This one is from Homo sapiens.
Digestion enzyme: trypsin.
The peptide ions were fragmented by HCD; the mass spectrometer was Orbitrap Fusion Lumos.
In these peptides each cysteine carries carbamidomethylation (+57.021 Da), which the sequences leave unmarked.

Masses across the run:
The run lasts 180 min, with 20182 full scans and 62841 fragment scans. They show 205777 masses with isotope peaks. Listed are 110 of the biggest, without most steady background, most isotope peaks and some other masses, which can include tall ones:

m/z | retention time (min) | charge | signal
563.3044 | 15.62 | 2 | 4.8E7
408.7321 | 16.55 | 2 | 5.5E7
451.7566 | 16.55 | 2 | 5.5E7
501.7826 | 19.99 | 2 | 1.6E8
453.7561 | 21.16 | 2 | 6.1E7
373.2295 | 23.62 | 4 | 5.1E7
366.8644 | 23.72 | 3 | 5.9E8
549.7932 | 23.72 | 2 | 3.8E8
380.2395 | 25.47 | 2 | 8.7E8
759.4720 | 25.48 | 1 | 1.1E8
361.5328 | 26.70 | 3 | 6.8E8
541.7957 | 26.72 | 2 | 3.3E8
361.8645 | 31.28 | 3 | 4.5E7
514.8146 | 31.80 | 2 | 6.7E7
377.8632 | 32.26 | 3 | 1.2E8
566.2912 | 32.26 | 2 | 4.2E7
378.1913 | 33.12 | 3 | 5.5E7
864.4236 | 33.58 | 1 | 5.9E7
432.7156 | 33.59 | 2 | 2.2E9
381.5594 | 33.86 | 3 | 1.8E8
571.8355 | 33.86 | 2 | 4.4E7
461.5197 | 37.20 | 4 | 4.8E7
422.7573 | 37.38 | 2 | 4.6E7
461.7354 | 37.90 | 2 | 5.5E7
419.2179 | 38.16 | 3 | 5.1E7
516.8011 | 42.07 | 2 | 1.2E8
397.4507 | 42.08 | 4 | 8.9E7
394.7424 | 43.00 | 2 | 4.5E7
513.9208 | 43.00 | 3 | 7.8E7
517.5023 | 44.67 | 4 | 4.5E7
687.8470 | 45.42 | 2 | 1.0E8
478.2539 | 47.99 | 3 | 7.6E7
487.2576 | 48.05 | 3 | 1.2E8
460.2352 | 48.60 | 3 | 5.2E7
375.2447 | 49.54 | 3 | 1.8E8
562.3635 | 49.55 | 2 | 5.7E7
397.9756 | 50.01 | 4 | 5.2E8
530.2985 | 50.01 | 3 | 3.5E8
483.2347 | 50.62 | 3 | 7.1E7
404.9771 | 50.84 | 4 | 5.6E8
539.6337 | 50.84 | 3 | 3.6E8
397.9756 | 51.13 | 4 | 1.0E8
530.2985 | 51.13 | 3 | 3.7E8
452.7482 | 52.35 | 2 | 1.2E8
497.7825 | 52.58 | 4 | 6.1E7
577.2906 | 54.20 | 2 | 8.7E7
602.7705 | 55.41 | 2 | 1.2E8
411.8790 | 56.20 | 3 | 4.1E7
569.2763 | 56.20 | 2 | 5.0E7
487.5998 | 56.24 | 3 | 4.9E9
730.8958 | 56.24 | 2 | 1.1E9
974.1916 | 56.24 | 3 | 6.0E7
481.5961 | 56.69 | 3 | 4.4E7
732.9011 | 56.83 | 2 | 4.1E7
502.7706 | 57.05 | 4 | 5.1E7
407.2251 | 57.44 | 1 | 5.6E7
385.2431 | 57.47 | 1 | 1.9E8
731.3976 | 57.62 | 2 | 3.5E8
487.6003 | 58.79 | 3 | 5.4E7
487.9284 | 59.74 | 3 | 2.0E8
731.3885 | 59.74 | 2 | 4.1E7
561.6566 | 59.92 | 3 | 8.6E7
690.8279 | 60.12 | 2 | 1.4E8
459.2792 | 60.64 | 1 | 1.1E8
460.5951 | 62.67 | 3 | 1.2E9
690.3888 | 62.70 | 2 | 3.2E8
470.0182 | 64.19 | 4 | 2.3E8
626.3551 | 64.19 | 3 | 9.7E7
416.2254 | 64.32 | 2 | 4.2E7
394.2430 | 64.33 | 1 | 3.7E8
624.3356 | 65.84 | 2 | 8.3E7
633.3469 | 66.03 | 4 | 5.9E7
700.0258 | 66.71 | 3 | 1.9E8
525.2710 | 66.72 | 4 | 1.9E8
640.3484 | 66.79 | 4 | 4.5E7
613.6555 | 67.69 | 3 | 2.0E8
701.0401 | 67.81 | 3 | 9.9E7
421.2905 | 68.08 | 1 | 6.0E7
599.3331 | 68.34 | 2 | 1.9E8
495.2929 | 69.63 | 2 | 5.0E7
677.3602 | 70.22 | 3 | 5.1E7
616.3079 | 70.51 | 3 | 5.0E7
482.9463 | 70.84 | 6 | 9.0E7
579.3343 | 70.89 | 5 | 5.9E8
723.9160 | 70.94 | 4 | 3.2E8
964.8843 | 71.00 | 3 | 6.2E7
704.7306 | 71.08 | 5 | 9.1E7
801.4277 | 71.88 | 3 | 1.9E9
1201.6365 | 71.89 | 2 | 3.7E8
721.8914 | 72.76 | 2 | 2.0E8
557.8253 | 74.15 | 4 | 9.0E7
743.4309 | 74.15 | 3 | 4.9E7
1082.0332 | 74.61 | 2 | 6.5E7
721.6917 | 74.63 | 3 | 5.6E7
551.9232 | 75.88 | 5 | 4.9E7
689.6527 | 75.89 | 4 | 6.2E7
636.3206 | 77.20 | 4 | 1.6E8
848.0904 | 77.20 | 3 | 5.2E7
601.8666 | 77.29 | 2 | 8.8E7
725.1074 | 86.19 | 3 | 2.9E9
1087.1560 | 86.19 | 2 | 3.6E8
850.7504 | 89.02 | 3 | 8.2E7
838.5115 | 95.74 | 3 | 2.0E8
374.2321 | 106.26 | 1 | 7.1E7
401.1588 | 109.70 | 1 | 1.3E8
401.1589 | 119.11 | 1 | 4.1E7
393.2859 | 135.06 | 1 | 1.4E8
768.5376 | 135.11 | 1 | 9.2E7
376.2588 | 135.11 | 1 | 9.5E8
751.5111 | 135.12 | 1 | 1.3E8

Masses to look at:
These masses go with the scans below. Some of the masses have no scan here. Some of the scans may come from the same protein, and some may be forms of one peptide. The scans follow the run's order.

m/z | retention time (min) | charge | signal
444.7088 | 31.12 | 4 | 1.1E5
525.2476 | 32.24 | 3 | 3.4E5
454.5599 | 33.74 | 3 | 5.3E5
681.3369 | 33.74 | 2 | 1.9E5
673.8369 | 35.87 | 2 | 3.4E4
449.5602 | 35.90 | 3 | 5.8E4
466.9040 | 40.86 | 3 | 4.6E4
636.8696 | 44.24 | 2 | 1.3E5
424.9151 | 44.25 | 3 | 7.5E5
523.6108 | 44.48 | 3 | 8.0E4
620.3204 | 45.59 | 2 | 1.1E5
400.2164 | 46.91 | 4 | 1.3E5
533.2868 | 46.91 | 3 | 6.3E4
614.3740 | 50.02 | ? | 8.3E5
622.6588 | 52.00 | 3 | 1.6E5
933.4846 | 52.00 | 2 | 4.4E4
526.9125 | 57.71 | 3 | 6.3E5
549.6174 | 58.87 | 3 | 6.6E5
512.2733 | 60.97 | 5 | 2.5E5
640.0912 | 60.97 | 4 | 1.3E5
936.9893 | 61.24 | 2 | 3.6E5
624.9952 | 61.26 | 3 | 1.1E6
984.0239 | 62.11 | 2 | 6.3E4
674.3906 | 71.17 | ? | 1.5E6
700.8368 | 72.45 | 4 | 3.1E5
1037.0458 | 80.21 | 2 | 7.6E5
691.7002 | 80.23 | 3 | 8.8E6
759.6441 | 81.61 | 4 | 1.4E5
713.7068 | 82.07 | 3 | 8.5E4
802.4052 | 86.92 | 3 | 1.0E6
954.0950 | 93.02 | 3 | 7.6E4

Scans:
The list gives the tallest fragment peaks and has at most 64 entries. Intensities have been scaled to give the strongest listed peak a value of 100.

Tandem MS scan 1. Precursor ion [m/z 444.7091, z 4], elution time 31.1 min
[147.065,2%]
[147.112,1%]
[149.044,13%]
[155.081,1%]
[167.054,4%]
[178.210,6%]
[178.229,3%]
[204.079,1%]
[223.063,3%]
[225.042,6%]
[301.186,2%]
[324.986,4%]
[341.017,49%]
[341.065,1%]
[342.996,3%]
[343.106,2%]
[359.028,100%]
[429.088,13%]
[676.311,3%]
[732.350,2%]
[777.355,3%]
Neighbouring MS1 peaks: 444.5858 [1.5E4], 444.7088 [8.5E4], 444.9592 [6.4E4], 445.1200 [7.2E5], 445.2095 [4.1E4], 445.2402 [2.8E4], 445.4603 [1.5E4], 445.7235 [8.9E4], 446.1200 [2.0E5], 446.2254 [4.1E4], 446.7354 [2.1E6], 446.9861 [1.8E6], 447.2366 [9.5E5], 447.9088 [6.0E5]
Fragment ions: {"y1 +K": 147.112, "b3-18": 343.106}
Proposed peptide: EACANENAHK(gg)DFKK (doubtful, 30%) / EACANENAHKDFK(gg)K (doubtful, 25%)
Localization is not certain.
Protein: RNA-binding protein FXR1 (FXR1, P51114), if the peptide is right

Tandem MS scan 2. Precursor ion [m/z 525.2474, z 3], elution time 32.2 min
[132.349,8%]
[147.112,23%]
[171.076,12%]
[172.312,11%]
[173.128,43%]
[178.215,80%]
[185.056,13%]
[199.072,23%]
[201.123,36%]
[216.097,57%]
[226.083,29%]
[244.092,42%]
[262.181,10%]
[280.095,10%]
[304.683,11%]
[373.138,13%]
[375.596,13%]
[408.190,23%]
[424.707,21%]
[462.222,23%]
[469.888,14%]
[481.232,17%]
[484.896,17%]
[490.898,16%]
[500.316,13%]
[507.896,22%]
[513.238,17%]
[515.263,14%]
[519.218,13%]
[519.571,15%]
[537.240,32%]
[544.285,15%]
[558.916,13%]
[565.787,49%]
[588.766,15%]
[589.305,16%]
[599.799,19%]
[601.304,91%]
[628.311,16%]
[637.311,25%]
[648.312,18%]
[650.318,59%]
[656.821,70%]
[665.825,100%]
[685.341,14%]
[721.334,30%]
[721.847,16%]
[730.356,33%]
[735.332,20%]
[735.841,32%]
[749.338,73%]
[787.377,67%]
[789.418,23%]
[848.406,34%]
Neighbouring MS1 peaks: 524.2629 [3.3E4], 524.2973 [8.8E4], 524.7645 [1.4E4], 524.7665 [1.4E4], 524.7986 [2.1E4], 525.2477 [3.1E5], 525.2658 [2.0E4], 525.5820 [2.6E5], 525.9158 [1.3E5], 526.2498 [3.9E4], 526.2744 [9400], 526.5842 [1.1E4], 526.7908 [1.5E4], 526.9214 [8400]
Fragment ions: {"y1 +K": 147.112, "y3 +CT": 408.190, "y4 +E": 537.240, "y5 +L": 650.318, "y6 +H": 787.377, "y7^2 +K(gg)": 515.263, "y8^2 +T": 565.787, "y9^2 +A": 601.304, "y10^2 +E": 665.825, "y11^2 +E": 730.356, "b2 +NE": 244.092, "b3 +E": 373.138, "y4-18": 519.218, "y10-18^2": 656.821, "y11-18^2": 721.334, "y11-17^2": 721.847, "b2-18": 226.083, "a2": 216.097, "parent-17^3": 519.571}
Proposed peptide: NEEATK(gg)HLECTK (confident, 99%)
Protein: RNA-binding protein FXR1 (FXR1, P51114)

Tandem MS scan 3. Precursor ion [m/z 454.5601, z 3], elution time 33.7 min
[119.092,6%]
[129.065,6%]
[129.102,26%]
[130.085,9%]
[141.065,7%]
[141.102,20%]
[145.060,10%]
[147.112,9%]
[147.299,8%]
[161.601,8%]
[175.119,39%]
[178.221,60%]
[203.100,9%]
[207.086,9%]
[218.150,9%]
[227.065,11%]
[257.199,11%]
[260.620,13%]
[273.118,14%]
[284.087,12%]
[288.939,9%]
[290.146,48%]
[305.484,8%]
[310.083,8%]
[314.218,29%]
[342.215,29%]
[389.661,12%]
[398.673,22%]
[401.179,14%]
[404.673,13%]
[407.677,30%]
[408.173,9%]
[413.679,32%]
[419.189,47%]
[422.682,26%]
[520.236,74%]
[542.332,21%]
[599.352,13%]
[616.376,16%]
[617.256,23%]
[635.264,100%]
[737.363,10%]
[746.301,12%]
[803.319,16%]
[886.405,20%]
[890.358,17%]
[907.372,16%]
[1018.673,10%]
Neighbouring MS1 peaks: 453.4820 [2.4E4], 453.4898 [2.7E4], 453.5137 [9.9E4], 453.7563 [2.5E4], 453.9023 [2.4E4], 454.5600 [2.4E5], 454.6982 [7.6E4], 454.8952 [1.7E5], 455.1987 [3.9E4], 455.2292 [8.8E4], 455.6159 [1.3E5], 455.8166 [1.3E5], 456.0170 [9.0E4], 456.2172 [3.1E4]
Fragment ions: {"y1 +R": 175.119, "y2 +D": 290.146, "y3 +E": 419.189, "y4 +T": 520.236, "y4^2": 260.620, "y5 +D": 635.264, "y8 +SGQ": 907.372, "b2 +K(gg)V": 342.215, "b4 +LS": 542.332, "b5 +G": 599.352, "y2-17": 273.118, "y3-18": 401.179, "y5-18": 617.256, "y6-17": 746.301, "y7-17": 803.319, "y8-17": 890.358, "a2": 314.218, "SG internal": 145.060}
Proposed peptide: K(gg)VLSGQDTEDR (confident, 99%)
Protein: Vesicle transport protein SFT2B (SFT2D2, O95562)

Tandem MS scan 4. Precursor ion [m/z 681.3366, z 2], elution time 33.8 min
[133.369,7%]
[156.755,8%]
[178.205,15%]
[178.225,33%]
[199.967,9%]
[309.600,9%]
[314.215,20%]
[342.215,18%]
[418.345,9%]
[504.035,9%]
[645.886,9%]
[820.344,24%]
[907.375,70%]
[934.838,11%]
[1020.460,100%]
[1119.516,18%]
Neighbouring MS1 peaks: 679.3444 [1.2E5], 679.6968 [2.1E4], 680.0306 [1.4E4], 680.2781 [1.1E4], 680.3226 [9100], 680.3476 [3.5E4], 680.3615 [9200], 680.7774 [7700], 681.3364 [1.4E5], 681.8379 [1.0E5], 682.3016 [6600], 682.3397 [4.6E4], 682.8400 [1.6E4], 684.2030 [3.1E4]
Fragment ions: {"y7": 820.344, "y8 +S": 907.375, "y9 +L": 1020.460, "b2 +K(gg)V": 342.215, "a2": 314.215}
Proposed peptide: K(gg)VLSGQDTEDR (fairly confident, 90%)
Protein: Vesicle transport protein SFT2B (SFT2D2, O95562)

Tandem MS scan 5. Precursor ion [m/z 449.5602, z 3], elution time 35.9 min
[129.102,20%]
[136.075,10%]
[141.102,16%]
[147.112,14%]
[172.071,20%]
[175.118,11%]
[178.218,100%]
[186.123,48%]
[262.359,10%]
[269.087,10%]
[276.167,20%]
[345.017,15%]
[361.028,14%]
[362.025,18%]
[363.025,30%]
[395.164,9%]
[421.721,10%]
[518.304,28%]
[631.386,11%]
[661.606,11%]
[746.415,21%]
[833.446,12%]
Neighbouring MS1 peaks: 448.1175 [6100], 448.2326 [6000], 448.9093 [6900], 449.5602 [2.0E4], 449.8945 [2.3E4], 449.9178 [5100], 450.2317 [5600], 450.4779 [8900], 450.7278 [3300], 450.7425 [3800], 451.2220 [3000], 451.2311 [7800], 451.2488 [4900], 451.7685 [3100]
Fragment ions: {"y1 +R": 175.118, "y2 +T": 276.167, "y3 +K(gg)": 518.304, "y4 +I": 631.386, "y5 +D": 746.415, "y6 +S": 833.446, "a2": 186.123}
Proposed peptide: NVGNESDIK(gg)TR (confident, 99%)
Protein: 2-5A-dependent ribonuclease (RNASEL, Q05823)

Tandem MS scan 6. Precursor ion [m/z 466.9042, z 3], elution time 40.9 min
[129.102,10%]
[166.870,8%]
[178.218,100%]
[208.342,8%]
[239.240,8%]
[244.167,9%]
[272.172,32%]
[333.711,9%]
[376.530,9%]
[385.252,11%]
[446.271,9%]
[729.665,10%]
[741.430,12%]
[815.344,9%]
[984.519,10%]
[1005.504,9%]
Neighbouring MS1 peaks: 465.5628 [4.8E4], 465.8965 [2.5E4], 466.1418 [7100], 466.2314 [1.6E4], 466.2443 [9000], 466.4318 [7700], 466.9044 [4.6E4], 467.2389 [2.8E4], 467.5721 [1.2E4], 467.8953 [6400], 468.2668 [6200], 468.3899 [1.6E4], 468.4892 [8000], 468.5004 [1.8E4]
Fragment ions: {"y2 +PR": 272.172, "y3 +L": 385.252, "y5 +NK(gg)": 741.430, "y7 +NE": 984.519}
Proposed peptide: IEGDNENK(gg)LPR (fairly confident, 90%)
Protein: RNA-binding protein FXR1 (FXR1, P51114)

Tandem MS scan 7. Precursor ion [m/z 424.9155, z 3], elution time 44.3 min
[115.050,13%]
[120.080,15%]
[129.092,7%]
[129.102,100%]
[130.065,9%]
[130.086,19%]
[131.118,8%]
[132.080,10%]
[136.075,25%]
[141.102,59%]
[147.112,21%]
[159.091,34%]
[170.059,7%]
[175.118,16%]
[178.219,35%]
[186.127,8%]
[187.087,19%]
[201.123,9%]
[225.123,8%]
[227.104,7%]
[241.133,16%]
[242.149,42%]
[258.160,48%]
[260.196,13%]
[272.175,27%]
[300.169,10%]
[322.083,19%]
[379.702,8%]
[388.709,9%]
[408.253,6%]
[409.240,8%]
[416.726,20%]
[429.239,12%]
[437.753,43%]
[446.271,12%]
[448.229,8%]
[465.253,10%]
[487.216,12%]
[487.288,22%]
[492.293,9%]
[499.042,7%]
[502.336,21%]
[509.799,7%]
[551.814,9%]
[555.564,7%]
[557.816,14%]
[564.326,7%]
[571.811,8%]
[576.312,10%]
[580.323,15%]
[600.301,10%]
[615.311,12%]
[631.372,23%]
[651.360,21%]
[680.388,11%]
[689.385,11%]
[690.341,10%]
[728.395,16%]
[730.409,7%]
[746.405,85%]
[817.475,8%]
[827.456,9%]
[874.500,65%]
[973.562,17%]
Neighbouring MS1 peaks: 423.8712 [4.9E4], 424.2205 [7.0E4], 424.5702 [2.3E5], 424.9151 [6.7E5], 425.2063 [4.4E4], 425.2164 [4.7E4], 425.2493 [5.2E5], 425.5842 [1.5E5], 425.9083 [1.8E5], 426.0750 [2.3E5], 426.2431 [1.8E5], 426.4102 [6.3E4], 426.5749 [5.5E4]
Fragment ions: {"y1 +K": 147.112, "y2 +L": 260.196, "y3 +K(gg)": 502.336, "y4 +E": 631.372, "y5 +D": 746.405, "y6 +K": 874.500, "y6^2": 437.753, "y7 +V": 973.562, "y7^2": 487.288, "y8^2 +W": 580.323, "b2 +LW": 300.169, "y1-18": 129.102, "y1-17": 130.086, "y5-18": 728.395, "y6-17^2": 429.239, "y8-17^2": 571.811, "a2": 272.175, "DEK(gg) internal": 487.216, "DEK(gg)L internal": 600.301, "KDEK(gg) internal": 615.311, "immonium W": 159.091}
Proposed peptide: LWVKDEK(gg)LK (confident, 99%)
Protein: Kinesin-like protein KIF23 (KIF23, Q02241)

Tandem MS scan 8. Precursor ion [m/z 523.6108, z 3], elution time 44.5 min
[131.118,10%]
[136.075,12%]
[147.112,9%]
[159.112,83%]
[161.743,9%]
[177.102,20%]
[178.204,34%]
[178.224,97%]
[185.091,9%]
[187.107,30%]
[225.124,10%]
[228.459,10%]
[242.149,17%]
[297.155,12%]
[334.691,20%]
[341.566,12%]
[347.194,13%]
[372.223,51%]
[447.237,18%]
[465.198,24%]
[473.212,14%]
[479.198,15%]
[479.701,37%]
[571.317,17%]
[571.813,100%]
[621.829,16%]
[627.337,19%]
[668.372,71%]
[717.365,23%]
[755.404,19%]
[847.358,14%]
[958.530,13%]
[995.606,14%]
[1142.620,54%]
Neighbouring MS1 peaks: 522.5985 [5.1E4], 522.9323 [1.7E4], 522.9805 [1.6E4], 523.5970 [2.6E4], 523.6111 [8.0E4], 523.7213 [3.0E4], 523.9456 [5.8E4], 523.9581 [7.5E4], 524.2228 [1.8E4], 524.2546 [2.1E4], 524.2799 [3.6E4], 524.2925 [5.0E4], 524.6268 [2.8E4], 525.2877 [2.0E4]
Fragment ions: {"y1 +K": 147.112, "y4 +PAG": 372.223, "y6 +AQ": 571.317, "y7 +P": 668.372, "y7^2": 334.691, "y8 +S": 755.404, "b3 +GFK(gg)": 447.237, "b7": 717.365, "y2-17": 187.107, "a2": 177.102, "PAQ internal": 297.155}
Proposed peptide: GFK(gg)VGGGPSPAQPAGK (fairly confident, 90%)
Protein: Angiomotin-like protein 1 (AMOTL1, Q8IY63)

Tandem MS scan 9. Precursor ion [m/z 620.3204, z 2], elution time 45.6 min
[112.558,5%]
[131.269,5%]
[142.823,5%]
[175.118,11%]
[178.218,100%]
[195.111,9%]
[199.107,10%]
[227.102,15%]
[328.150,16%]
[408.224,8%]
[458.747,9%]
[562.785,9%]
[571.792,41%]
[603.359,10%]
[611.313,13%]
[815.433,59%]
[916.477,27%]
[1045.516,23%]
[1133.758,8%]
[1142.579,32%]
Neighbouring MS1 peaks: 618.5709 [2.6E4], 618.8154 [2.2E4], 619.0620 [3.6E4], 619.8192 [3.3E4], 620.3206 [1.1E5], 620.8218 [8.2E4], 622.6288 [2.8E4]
Fragment ions: {"y1 +R": 175.118, "y4 +SK(gg)V": 603.359, "y6 +PD": 815.433, "y6^2": 408.224, "y7 +T": 916.477, "y7^2": 458.747, "y8 +E": 1045.516, "y9 +P": 1142.579, "y9^2": 571.792, "b2 +PP": 195.111, "y9-18^2": 562.785, "parent-18^2": 611.313, "TP internal": 199.107, "PE internal": 227.102, "PET internal": 328.150}
Proposed peptide: PPETPDSK(gg)VR (confident, 99%)
Protein: Insulin-like growth factor 2 mRNA-binding protein 1 (IGF2BP1, Q9NZI8)

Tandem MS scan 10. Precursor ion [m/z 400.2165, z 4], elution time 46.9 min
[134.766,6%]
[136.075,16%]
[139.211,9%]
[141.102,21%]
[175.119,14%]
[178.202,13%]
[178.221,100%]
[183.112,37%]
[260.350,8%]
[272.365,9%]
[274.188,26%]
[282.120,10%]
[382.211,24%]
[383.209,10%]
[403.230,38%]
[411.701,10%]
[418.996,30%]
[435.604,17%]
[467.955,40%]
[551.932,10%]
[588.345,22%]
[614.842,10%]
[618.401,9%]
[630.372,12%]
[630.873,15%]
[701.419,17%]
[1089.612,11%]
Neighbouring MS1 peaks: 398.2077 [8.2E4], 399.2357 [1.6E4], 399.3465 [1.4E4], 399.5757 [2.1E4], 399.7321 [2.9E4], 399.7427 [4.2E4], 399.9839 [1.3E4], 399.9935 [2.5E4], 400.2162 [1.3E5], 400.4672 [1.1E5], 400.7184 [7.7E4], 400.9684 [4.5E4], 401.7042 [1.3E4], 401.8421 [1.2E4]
Fragment ions: {"y1 +R": 175.119, "y2 +V": 274.188, "y3 +E": 403.230, "y8": 1089.612, "b8-18^2": 411.701}
Proposed peptide: QVGSHPSFLK(gg)EVR (fairly confident, 90%)
Protein: Zinc finger MYM-type protein 2 (ZMYM2, Q9UBW7)

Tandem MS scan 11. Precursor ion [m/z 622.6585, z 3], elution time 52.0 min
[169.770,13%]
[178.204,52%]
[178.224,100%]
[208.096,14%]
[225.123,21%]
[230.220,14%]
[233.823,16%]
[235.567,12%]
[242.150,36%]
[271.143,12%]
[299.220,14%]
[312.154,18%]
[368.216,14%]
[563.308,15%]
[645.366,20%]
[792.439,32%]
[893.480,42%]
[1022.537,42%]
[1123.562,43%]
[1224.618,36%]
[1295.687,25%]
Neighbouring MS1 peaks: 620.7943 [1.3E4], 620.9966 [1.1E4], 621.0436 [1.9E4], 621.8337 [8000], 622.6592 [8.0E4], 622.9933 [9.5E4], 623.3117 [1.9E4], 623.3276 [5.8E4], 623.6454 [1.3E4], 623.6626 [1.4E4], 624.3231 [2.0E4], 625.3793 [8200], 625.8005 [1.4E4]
Fragment ions: {"y4": 645.366, "y5 +F": 792.439, "y6 +T": 893.480, "y7 +E": 1022.537, "y8 +T": 1123.562, "y9 +T": 1224.618, "b2 +LQ": 242.150, "b2-17": 225.123}
Proposed peptide: LQESLATTETFK(gg)QQK (confident, 98%)
Protein: Long-chain fatty acid transport protein 3 (SLC27A3, Q5K4L6)

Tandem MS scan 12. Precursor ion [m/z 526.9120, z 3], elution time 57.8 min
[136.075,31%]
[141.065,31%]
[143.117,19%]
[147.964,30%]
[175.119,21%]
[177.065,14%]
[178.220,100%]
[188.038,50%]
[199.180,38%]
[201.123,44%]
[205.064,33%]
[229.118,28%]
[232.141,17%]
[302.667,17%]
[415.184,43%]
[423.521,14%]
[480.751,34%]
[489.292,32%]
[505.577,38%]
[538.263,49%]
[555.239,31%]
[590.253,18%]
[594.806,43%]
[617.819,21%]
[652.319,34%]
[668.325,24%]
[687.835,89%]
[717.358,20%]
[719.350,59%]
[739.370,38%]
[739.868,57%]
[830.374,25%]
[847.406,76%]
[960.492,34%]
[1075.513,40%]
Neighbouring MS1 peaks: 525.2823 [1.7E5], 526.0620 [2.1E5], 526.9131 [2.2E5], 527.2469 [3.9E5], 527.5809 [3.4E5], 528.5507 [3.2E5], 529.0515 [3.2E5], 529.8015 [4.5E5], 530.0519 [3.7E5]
Fragment ions: {"y1 +R": 175.119, "y3 +KW": 489.292, "y4^2 +D": 302.667, "y5 +D": 719.350, "y6 +Q": 847.406, "y7 +I": 960.492, "y7^2": 480.751, "y8 +D": 1075.513, "y8^2": 538.263, "y9^2 +I": 594.806, "y10^2 +D": 652.319, "y11^2 +A": 687.835, "b2 +GM(ox)": 205.064, "y6-17": 830.374, "b2-64": 141.065, "b6-64": 555.239, "b7-64": 668.325, "parent-64^3": 505.577, "DI-28 internal": 201.123, "DI internal": 229.118, "ADID internal": 415.184}
Proposed peptide: GM(ox)ADIDIQDDKWR (confident, 99%)
Protein: Rho GTPase-activating protein 21 (ARHGAP21, Q5T5U3)

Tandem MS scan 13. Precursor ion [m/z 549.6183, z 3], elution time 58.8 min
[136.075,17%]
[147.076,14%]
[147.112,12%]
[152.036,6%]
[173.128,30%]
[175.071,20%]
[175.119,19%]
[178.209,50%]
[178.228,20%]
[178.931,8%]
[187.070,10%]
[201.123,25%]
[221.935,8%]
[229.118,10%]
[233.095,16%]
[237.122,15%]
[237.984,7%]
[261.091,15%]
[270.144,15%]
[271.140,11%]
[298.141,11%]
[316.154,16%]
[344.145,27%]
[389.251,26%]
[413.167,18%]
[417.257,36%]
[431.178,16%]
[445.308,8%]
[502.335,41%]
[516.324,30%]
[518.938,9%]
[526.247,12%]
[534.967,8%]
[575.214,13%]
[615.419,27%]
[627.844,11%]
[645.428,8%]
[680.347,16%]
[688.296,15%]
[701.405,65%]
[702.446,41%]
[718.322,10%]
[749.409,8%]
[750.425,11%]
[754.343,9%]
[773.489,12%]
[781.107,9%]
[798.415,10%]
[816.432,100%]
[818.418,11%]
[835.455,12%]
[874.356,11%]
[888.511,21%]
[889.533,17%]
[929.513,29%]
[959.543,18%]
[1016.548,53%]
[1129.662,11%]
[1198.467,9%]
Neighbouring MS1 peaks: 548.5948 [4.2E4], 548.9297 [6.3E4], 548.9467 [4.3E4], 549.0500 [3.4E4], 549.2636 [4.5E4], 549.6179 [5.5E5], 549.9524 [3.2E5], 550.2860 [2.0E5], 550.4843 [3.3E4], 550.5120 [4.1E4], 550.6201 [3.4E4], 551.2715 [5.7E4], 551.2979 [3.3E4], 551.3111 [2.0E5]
Fragment ions: {"y1 +K": 147.112, "y2 +K(gg)": 389.251, "y3 +L": 502.335, "y4 +L": 615.419, "y5 +S": 702.446, "y6 +A": 773.489, "y7 +D": 888.511, "y8 +A": 959.543, "y10 +GL": 1129.662, "b2 +ME": 261.091, "b5 +EQG": 575.214, "b6 +L": 688.296, "b8 +AD": 874.356, "a2": 233.095}
Proposed peptide: MEEQGLADASLLK(gg)K (confident, 98%)
Protein: Ataxin-10 (ATXN10, Q9UBB4)

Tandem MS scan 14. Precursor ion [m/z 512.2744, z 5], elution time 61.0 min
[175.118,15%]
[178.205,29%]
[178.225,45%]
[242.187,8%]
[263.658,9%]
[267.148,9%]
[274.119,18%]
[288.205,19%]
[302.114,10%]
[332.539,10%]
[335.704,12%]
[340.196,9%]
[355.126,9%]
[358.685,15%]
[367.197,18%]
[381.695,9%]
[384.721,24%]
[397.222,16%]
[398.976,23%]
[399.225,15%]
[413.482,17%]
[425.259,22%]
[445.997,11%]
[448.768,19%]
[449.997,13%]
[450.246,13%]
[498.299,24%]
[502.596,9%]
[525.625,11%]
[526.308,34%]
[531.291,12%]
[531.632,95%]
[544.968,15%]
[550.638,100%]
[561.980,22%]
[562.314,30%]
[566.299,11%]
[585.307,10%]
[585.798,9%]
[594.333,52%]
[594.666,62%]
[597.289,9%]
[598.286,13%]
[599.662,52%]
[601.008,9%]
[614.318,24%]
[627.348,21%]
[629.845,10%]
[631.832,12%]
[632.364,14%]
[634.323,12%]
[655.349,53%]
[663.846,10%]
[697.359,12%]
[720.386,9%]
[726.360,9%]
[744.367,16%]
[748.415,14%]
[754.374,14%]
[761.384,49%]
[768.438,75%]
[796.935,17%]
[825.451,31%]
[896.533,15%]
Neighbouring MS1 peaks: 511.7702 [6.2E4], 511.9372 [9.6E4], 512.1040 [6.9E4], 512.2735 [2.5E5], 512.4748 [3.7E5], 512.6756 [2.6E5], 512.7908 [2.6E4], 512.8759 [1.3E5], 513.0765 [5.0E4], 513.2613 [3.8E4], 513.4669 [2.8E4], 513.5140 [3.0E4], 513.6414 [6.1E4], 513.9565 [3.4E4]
Fragment ions: {"y1 +R": 175.118, "y2 +I": 288.205, "y3 +H": 425.259, "y4 +T": 526.308, "y4^2": 263.658, "y5 +E": 655.349, "y6 +L": 768.438, "y6^2": 384.721, "y7 +K": 896.533, "y7^2": 448.768, "y8^2 +V": 498.299, "y8^3": 332.539, "y10^2 +EE": 627.348, "y11^2 +K(gg)": 748.415, "y12^2 +P": 796.935, "y12^3": 531.632, "y13^2 +G": 825.451, "y13^3": 550.638, "y14^3 +F": 599.662, "b2 +LK": 242.187, "b5 +EEN": 614.318, "b6 +F": 761.384, "b5-17": 597.289, "b6-17": 744.367, "PK(gg) internal": 340.196, "GPK(gg) internal": 397.222, "PK(gg)EE internal": 598.286}
Proposed peptide: LKEENFFGPK(gg)EEVKLETHIR (confident, 99%)
Protein: Insulin-like growth factor 2 mRNA-binding protein 1 (IGF2BP1, Q9NZI8)

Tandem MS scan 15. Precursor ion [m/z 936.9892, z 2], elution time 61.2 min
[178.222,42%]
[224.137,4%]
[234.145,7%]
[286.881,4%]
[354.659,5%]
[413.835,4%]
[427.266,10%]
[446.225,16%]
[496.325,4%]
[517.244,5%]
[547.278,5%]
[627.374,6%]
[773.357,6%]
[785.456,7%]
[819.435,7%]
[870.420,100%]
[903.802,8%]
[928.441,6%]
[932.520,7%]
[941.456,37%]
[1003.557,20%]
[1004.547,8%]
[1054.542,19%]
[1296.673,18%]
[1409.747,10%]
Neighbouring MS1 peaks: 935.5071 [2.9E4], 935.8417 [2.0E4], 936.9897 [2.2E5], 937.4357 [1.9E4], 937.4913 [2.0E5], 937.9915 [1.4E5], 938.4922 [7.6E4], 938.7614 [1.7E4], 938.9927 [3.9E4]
Fragment ions: {"y2 +SK": 234.145, "y4 +PD": 446.225, "y8": 870.420, "y9 +A": 941.456, "y10 +I": 1054.542, "y11 +K(gg)": 1296.673, "b7": 819.435, "b8 +I": 932.520, "b9 +A": 1003.557, "K(gg)IA internal": 427.266}
Proposed peptide: FASASIK(gg)IAPPETPDSK (confident, 99%)
Protein: Insulin-like growth factor 2 mRNA-binding protein 1 (IGF2BP1, Q9NZI8)

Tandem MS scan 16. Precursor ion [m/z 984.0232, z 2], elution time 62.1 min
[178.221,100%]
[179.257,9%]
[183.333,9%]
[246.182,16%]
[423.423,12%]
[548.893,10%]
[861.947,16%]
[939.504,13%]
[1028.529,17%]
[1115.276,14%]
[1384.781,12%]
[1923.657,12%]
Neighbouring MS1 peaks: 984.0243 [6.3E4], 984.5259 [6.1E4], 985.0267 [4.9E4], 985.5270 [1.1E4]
Fragment ions: {"y2 +VK": 246.182, "y9": 1028.529, "b7": 939.504}
Proposed peptide: VFAEHK(gg)ISYSGQFLVK (tentative, 60%)
Protein: Insulin-like growth factor 2 mRNA-binding protein 1 (IGF2BP1, Q9NZI8), if the peptide is right

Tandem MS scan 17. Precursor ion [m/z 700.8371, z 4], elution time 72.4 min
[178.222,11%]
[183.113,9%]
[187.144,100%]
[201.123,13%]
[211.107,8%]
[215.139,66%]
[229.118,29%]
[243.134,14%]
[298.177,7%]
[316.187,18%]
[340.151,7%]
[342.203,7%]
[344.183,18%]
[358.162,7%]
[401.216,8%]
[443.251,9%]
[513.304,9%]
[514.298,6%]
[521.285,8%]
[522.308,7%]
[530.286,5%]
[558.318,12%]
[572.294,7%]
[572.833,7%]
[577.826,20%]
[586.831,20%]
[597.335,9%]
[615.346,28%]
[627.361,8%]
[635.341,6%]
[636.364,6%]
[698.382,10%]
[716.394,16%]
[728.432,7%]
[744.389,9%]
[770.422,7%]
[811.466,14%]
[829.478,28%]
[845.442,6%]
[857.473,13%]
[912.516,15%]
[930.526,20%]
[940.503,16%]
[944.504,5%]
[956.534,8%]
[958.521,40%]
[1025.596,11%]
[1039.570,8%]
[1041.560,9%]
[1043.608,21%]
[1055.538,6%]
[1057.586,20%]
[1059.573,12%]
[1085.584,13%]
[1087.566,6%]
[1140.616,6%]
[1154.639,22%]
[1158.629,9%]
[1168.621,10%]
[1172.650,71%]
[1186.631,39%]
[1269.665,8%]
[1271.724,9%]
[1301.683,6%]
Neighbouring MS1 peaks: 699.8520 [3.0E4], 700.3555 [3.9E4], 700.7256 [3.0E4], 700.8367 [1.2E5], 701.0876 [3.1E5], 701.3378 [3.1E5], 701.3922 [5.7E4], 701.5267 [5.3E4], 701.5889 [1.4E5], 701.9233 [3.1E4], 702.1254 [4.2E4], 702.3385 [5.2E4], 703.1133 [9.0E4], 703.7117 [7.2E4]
Fragment ions: {"y6": 770.422, "y11^2": 744.389}
Proposed peptide: AISVHSTPEGCSSACK(gg)MILEIMHK (doubtful, 30%) / AISVHSTPEGCSSACKMILEIMHK(gg) (doubtful, 25%)
Localization is not certain.
Protein: Insulin-like growth factor 2 mRNA-binding protein 1 (IGF2BP1, Q9NZI8), if the peptide is right

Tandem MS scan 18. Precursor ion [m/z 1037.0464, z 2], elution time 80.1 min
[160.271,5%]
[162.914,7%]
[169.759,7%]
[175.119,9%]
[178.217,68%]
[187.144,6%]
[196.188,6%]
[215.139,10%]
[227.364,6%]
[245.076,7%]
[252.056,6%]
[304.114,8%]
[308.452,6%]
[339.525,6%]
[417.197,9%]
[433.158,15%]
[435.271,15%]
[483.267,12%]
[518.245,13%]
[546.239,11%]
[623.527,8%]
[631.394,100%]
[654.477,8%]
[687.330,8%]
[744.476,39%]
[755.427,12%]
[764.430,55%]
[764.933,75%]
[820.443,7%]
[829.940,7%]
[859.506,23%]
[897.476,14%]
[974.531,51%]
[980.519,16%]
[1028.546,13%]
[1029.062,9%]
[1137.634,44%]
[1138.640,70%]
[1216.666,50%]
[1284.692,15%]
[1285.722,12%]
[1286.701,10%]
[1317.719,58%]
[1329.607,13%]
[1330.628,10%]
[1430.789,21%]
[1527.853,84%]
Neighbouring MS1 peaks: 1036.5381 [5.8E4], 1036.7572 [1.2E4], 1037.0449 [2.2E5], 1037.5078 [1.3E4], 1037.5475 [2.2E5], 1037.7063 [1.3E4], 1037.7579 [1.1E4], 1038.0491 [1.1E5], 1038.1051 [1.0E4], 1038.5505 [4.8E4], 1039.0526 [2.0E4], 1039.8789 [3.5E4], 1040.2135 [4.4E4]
Fragment ions: {"y1 +R": 175.119, "y3 +FL": 435.271, "y5 +PV": 631.394, "y6 +I": 744.476, "y7 +D": 859.506, "y8 +D": 974.531, "y9 +K(gg)": 1216.666, "y10 +T": 1317.719, "y11 +L": 1430.789, "y12 +P": 1527.853, "y12^2": 764.430, "b2 +IT": 215.139, "b4 +SD": 417.197, "b5 +E": 546.239, "b11": 1329.607, "y12-18^2": 755.427, "y13-17^2": 820.443, "a2": 187.144, "a5": 518.245, "DE internal": 245.076, "TSD internal": 304.114, "TSDE internal": 433.158, "y12^2 iso1": 764.933}
Proposed peptide: ITSDEPLTK(gg)DDIPVFLR (confident, 99%)
Protein: Ataxin-10 (ATXN10, Q9UBB4)

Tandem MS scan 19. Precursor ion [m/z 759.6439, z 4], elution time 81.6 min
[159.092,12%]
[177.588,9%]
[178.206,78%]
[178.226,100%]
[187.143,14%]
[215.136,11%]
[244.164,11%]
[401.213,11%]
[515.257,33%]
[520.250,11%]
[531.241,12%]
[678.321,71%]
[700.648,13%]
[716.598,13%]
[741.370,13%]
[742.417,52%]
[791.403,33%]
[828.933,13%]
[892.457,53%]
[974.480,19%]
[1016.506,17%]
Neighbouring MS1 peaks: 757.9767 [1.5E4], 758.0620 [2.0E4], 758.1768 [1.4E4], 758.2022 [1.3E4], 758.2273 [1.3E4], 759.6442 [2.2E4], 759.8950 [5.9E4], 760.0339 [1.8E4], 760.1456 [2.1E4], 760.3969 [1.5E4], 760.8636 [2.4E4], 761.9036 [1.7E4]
Fragment ions: {"y3 +PER": 401.213, "y4 +N": 515.257, "y5 +Y": 678.321, "y6 +L": 791.403, "y7 +T": 892.457, "b14-18^2": 828.933}
Proposed peptide: K(gg)VEQDTETKITISSLQDLTLYNPER (doubtful, 35%) / KVEQDTETK(gg)ITISSLQDLTLYNPER (doubtful, 25%)
Localization is not certain.
Protein: Insulin-like growth factor 2 mRNA-binding protein 1 (IGF2BP1, Q9NZI8), if the peptide is right

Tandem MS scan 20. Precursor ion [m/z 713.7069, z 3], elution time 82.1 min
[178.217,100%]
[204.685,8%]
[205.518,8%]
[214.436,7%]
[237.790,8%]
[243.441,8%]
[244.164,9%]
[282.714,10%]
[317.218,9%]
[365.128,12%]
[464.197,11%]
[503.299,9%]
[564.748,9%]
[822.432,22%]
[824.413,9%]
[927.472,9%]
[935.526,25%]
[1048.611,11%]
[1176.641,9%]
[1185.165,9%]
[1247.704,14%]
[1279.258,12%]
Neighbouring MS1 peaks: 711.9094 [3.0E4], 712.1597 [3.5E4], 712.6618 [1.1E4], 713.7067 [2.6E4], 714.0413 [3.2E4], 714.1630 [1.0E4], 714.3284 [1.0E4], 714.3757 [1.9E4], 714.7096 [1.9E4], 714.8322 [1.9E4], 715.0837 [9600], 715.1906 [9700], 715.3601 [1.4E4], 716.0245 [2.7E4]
Fragment ions: {"y3 +AVK": 317.218, "y7": 822.432, "y8 +L": 935.526, "y9 +L": 1048.611, "y10 +Q": 1176.641, "y11 +A": 1247.704, "b3 +FGC": 365.128, "b4 +V": 464.197}
Proposed peptide: FGCVWK(gg)AQLLNEYVAVK (confident, 99%)
Protein: Activin receptor type-2A (ACVR2A, P27037)

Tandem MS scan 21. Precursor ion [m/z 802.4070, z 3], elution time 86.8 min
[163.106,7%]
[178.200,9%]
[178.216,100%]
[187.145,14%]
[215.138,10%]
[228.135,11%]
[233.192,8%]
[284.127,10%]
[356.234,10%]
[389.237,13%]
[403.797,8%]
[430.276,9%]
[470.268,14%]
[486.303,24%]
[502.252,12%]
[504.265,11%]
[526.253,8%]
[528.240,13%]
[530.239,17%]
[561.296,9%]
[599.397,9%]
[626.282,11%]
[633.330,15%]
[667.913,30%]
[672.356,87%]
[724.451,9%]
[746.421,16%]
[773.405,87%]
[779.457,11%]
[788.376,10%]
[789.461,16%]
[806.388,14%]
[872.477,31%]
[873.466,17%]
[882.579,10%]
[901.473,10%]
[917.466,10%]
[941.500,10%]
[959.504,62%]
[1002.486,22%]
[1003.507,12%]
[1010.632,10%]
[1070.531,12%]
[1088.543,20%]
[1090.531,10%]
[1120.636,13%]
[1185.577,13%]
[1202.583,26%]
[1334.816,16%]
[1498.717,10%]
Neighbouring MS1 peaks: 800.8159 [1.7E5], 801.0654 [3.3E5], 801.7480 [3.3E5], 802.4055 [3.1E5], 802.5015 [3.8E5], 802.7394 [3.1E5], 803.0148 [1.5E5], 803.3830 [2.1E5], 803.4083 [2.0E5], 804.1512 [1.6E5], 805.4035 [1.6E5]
Fragment ions: {"y3 +LEK": 389.237, "y4 +D": 504.265, "y6 +PA": 672.356, "y7 +T": 773.405, "y8 +V": 872.477, "y9 +S": 959.504, "y10 +E": 1088.543, "y11 +N": 1202.583, "b3 +(ac)-MNK(gg)": 530.239, "b5 +LY": 806.388, "b8 +IGN": 1090.531, "y9-18": 941.500, "y10-18": 1070.531, "y11-17": 1185.577, "b5-18": 788.376, "b6-18": 901.473, "NL internal": 228.135, "PADLE internal": 526.253, "NK(gg)LY internal": 633.330}
Proposed peptide: (ac)-MNK(gg)LYIGNLNESVTPADLEK (confident, 99%)
Protein: Insulin-like growth factor 2 mRNA-binding protein 1 (IGF2BP1, Q9NZI8)

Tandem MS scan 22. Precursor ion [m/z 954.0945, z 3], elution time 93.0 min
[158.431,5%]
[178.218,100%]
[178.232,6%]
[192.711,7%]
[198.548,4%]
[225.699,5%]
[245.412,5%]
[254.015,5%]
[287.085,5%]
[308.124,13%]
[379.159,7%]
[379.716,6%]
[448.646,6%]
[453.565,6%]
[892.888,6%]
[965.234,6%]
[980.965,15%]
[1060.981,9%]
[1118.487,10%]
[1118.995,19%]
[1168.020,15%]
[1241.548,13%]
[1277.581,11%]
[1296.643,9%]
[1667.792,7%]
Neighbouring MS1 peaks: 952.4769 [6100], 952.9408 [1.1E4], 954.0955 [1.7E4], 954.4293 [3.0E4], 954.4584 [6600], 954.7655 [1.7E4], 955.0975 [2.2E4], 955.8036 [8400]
Fragment ions: {"y11": 1296.643, "y16^2": 980.965, "y17^2 +C": 1060.981, "y18^2 +D": 1118.487, "y19^2 +V": 1168.020, "y20^2 +F": 1241.548, "b3 +SGY": 308.124, "b4 +A": 379.159, "y18^2 iso1": 1118.995}
Proposed peptide: SGYAFVDCPDEHWAMK(gg)AIETFSGK (leaning, 75%) / SGYAFVDCPDEHWAMKAIETFSGK(gg) (doubtful, 10%)
Localization is not certain.
Protein: Insulin-like growth factor 2 mRNA-binding protein 1 (IGF2BP1, Q9NZI8)

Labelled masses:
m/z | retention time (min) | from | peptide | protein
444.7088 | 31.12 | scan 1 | EACANENAHK(gg)DFKK (only a guess) | FXR1, if the peptide is right
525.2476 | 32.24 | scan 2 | NEEATK(gg)HLECTK | FXR1
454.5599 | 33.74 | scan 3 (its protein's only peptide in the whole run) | K(gg)VLSGQDTEDR | SFT2D2 (rests on one peptide)
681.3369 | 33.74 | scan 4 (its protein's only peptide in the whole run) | K(gg)VLSGQDTEDR | SFT2D2 (rests on one peptide)
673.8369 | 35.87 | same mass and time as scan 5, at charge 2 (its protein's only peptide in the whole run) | NVGNESDIK(gg)TR | RNASEL (rests on one peptide)
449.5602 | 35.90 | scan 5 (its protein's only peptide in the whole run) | NVGNESDIK(gg)TR | RNASEL (rests on one peptide)
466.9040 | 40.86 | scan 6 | IEGDNENK(gg)LPR | FXR1
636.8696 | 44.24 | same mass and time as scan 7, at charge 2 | LWVKDEK(gg)LK | KIF23
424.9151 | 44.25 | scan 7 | LWVKDEK(gg)LK | KIF23
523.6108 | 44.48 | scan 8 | GFK(gg)VGGGPSPAQPAGK | AMOTL1
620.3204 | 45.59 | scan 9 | PPETPDSK(gg)VR | IGF2BP1
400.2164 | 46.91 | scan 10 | QVGSHPSFLK(gg)EVR | ZMYM2
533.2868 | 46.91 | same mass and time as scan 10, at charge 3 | QVGSHPSFLK(gg)EVR | ZMYM2
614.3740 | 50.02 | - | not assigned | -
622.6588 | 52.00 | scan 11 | LQESLATTETFK(gg)QQK | SLC27A3
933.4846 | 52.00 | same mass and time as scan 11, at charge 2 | LQESLATTETFK(gg)QQK | SLC27A3
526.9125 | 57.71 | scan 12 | GM(ox)ADIDIQDDKWR | ARHGAP21
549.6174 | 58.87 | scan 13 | MEEQGLADASLLK(gg)K | ATXN10
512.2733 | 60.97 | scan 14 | LKEENFFGPK(gg)EEVKLETHIR | IGF2BP1
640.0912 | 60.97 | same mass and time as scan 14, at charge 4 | LKEENFFGPK(gg)EEVKLETHIR | IGF2BP1
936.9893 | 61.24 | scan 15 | FASASIK(gg)IAPPETPDSK | IGF2BP1
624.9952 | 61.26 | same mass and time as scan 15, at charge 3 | FASASIK(gg)IAPPETPDSK | IGF2BP1
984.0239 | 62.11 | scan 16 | VFAEHK(gg)ISYSGQFLVK (uncertain) | IGF2BP1, if the peptide is right
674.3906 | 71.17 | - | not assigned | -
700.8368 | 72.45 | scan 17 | AISVHSTPEGCSSACK(gg)MILEIMHK (only a guess) | IGF2BP1, if the peptide is right
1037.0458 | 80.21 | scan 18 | ITSDEPLTK(gg)DDIPVFLR | ATXN10
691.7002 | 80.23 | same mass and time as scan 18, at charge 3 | ITSDEPLTK(gg)DDIPVFLR | ATXN10
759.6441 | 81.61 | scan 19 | K(gg)VEQDTETKITISSLQDLTLYNPER (only a guess) | IGF2BP1, if the peptide is right
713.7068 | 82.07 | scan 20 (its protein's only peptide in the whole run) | FGCVWK(gg)AQLLNEYVAVK | ACVR2A (rests on one peptide)
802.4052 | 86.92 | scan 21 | (ac)-MNK(gg)LYIGNLNESVTPADLEK | IGF2BP1
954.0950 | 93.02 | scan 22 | SGYAFVDCPDEHWAMK(gg)AIETFSGK (site uncertain) | IGF2BP1

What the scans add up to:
- Scans 2 and 6: 2 peptides of RNA-binding protein FXR1 (FXR1, P51114). These scans cover residues 202-213 and 318-328 of its 621 residues. Scan 1 may belong here too.
- Scans 9, 14, 15, 21 and 22: 5 peptides of Insulin-like growth factor 2 mRNA-binding protein 1 (IGF2BP1, Q9NZI8). These scans cover residues 1-20, 37-60, 434-452 and 474-493 of its 577 residues. Scans 16, 17 and 19 may belong here too.
- Scans 13 and 18: 2 peptides of Ataxin-10 (ATXN10, Q9UBB4). These scans cover residues 254-270 and 439-452 of its 475 residues.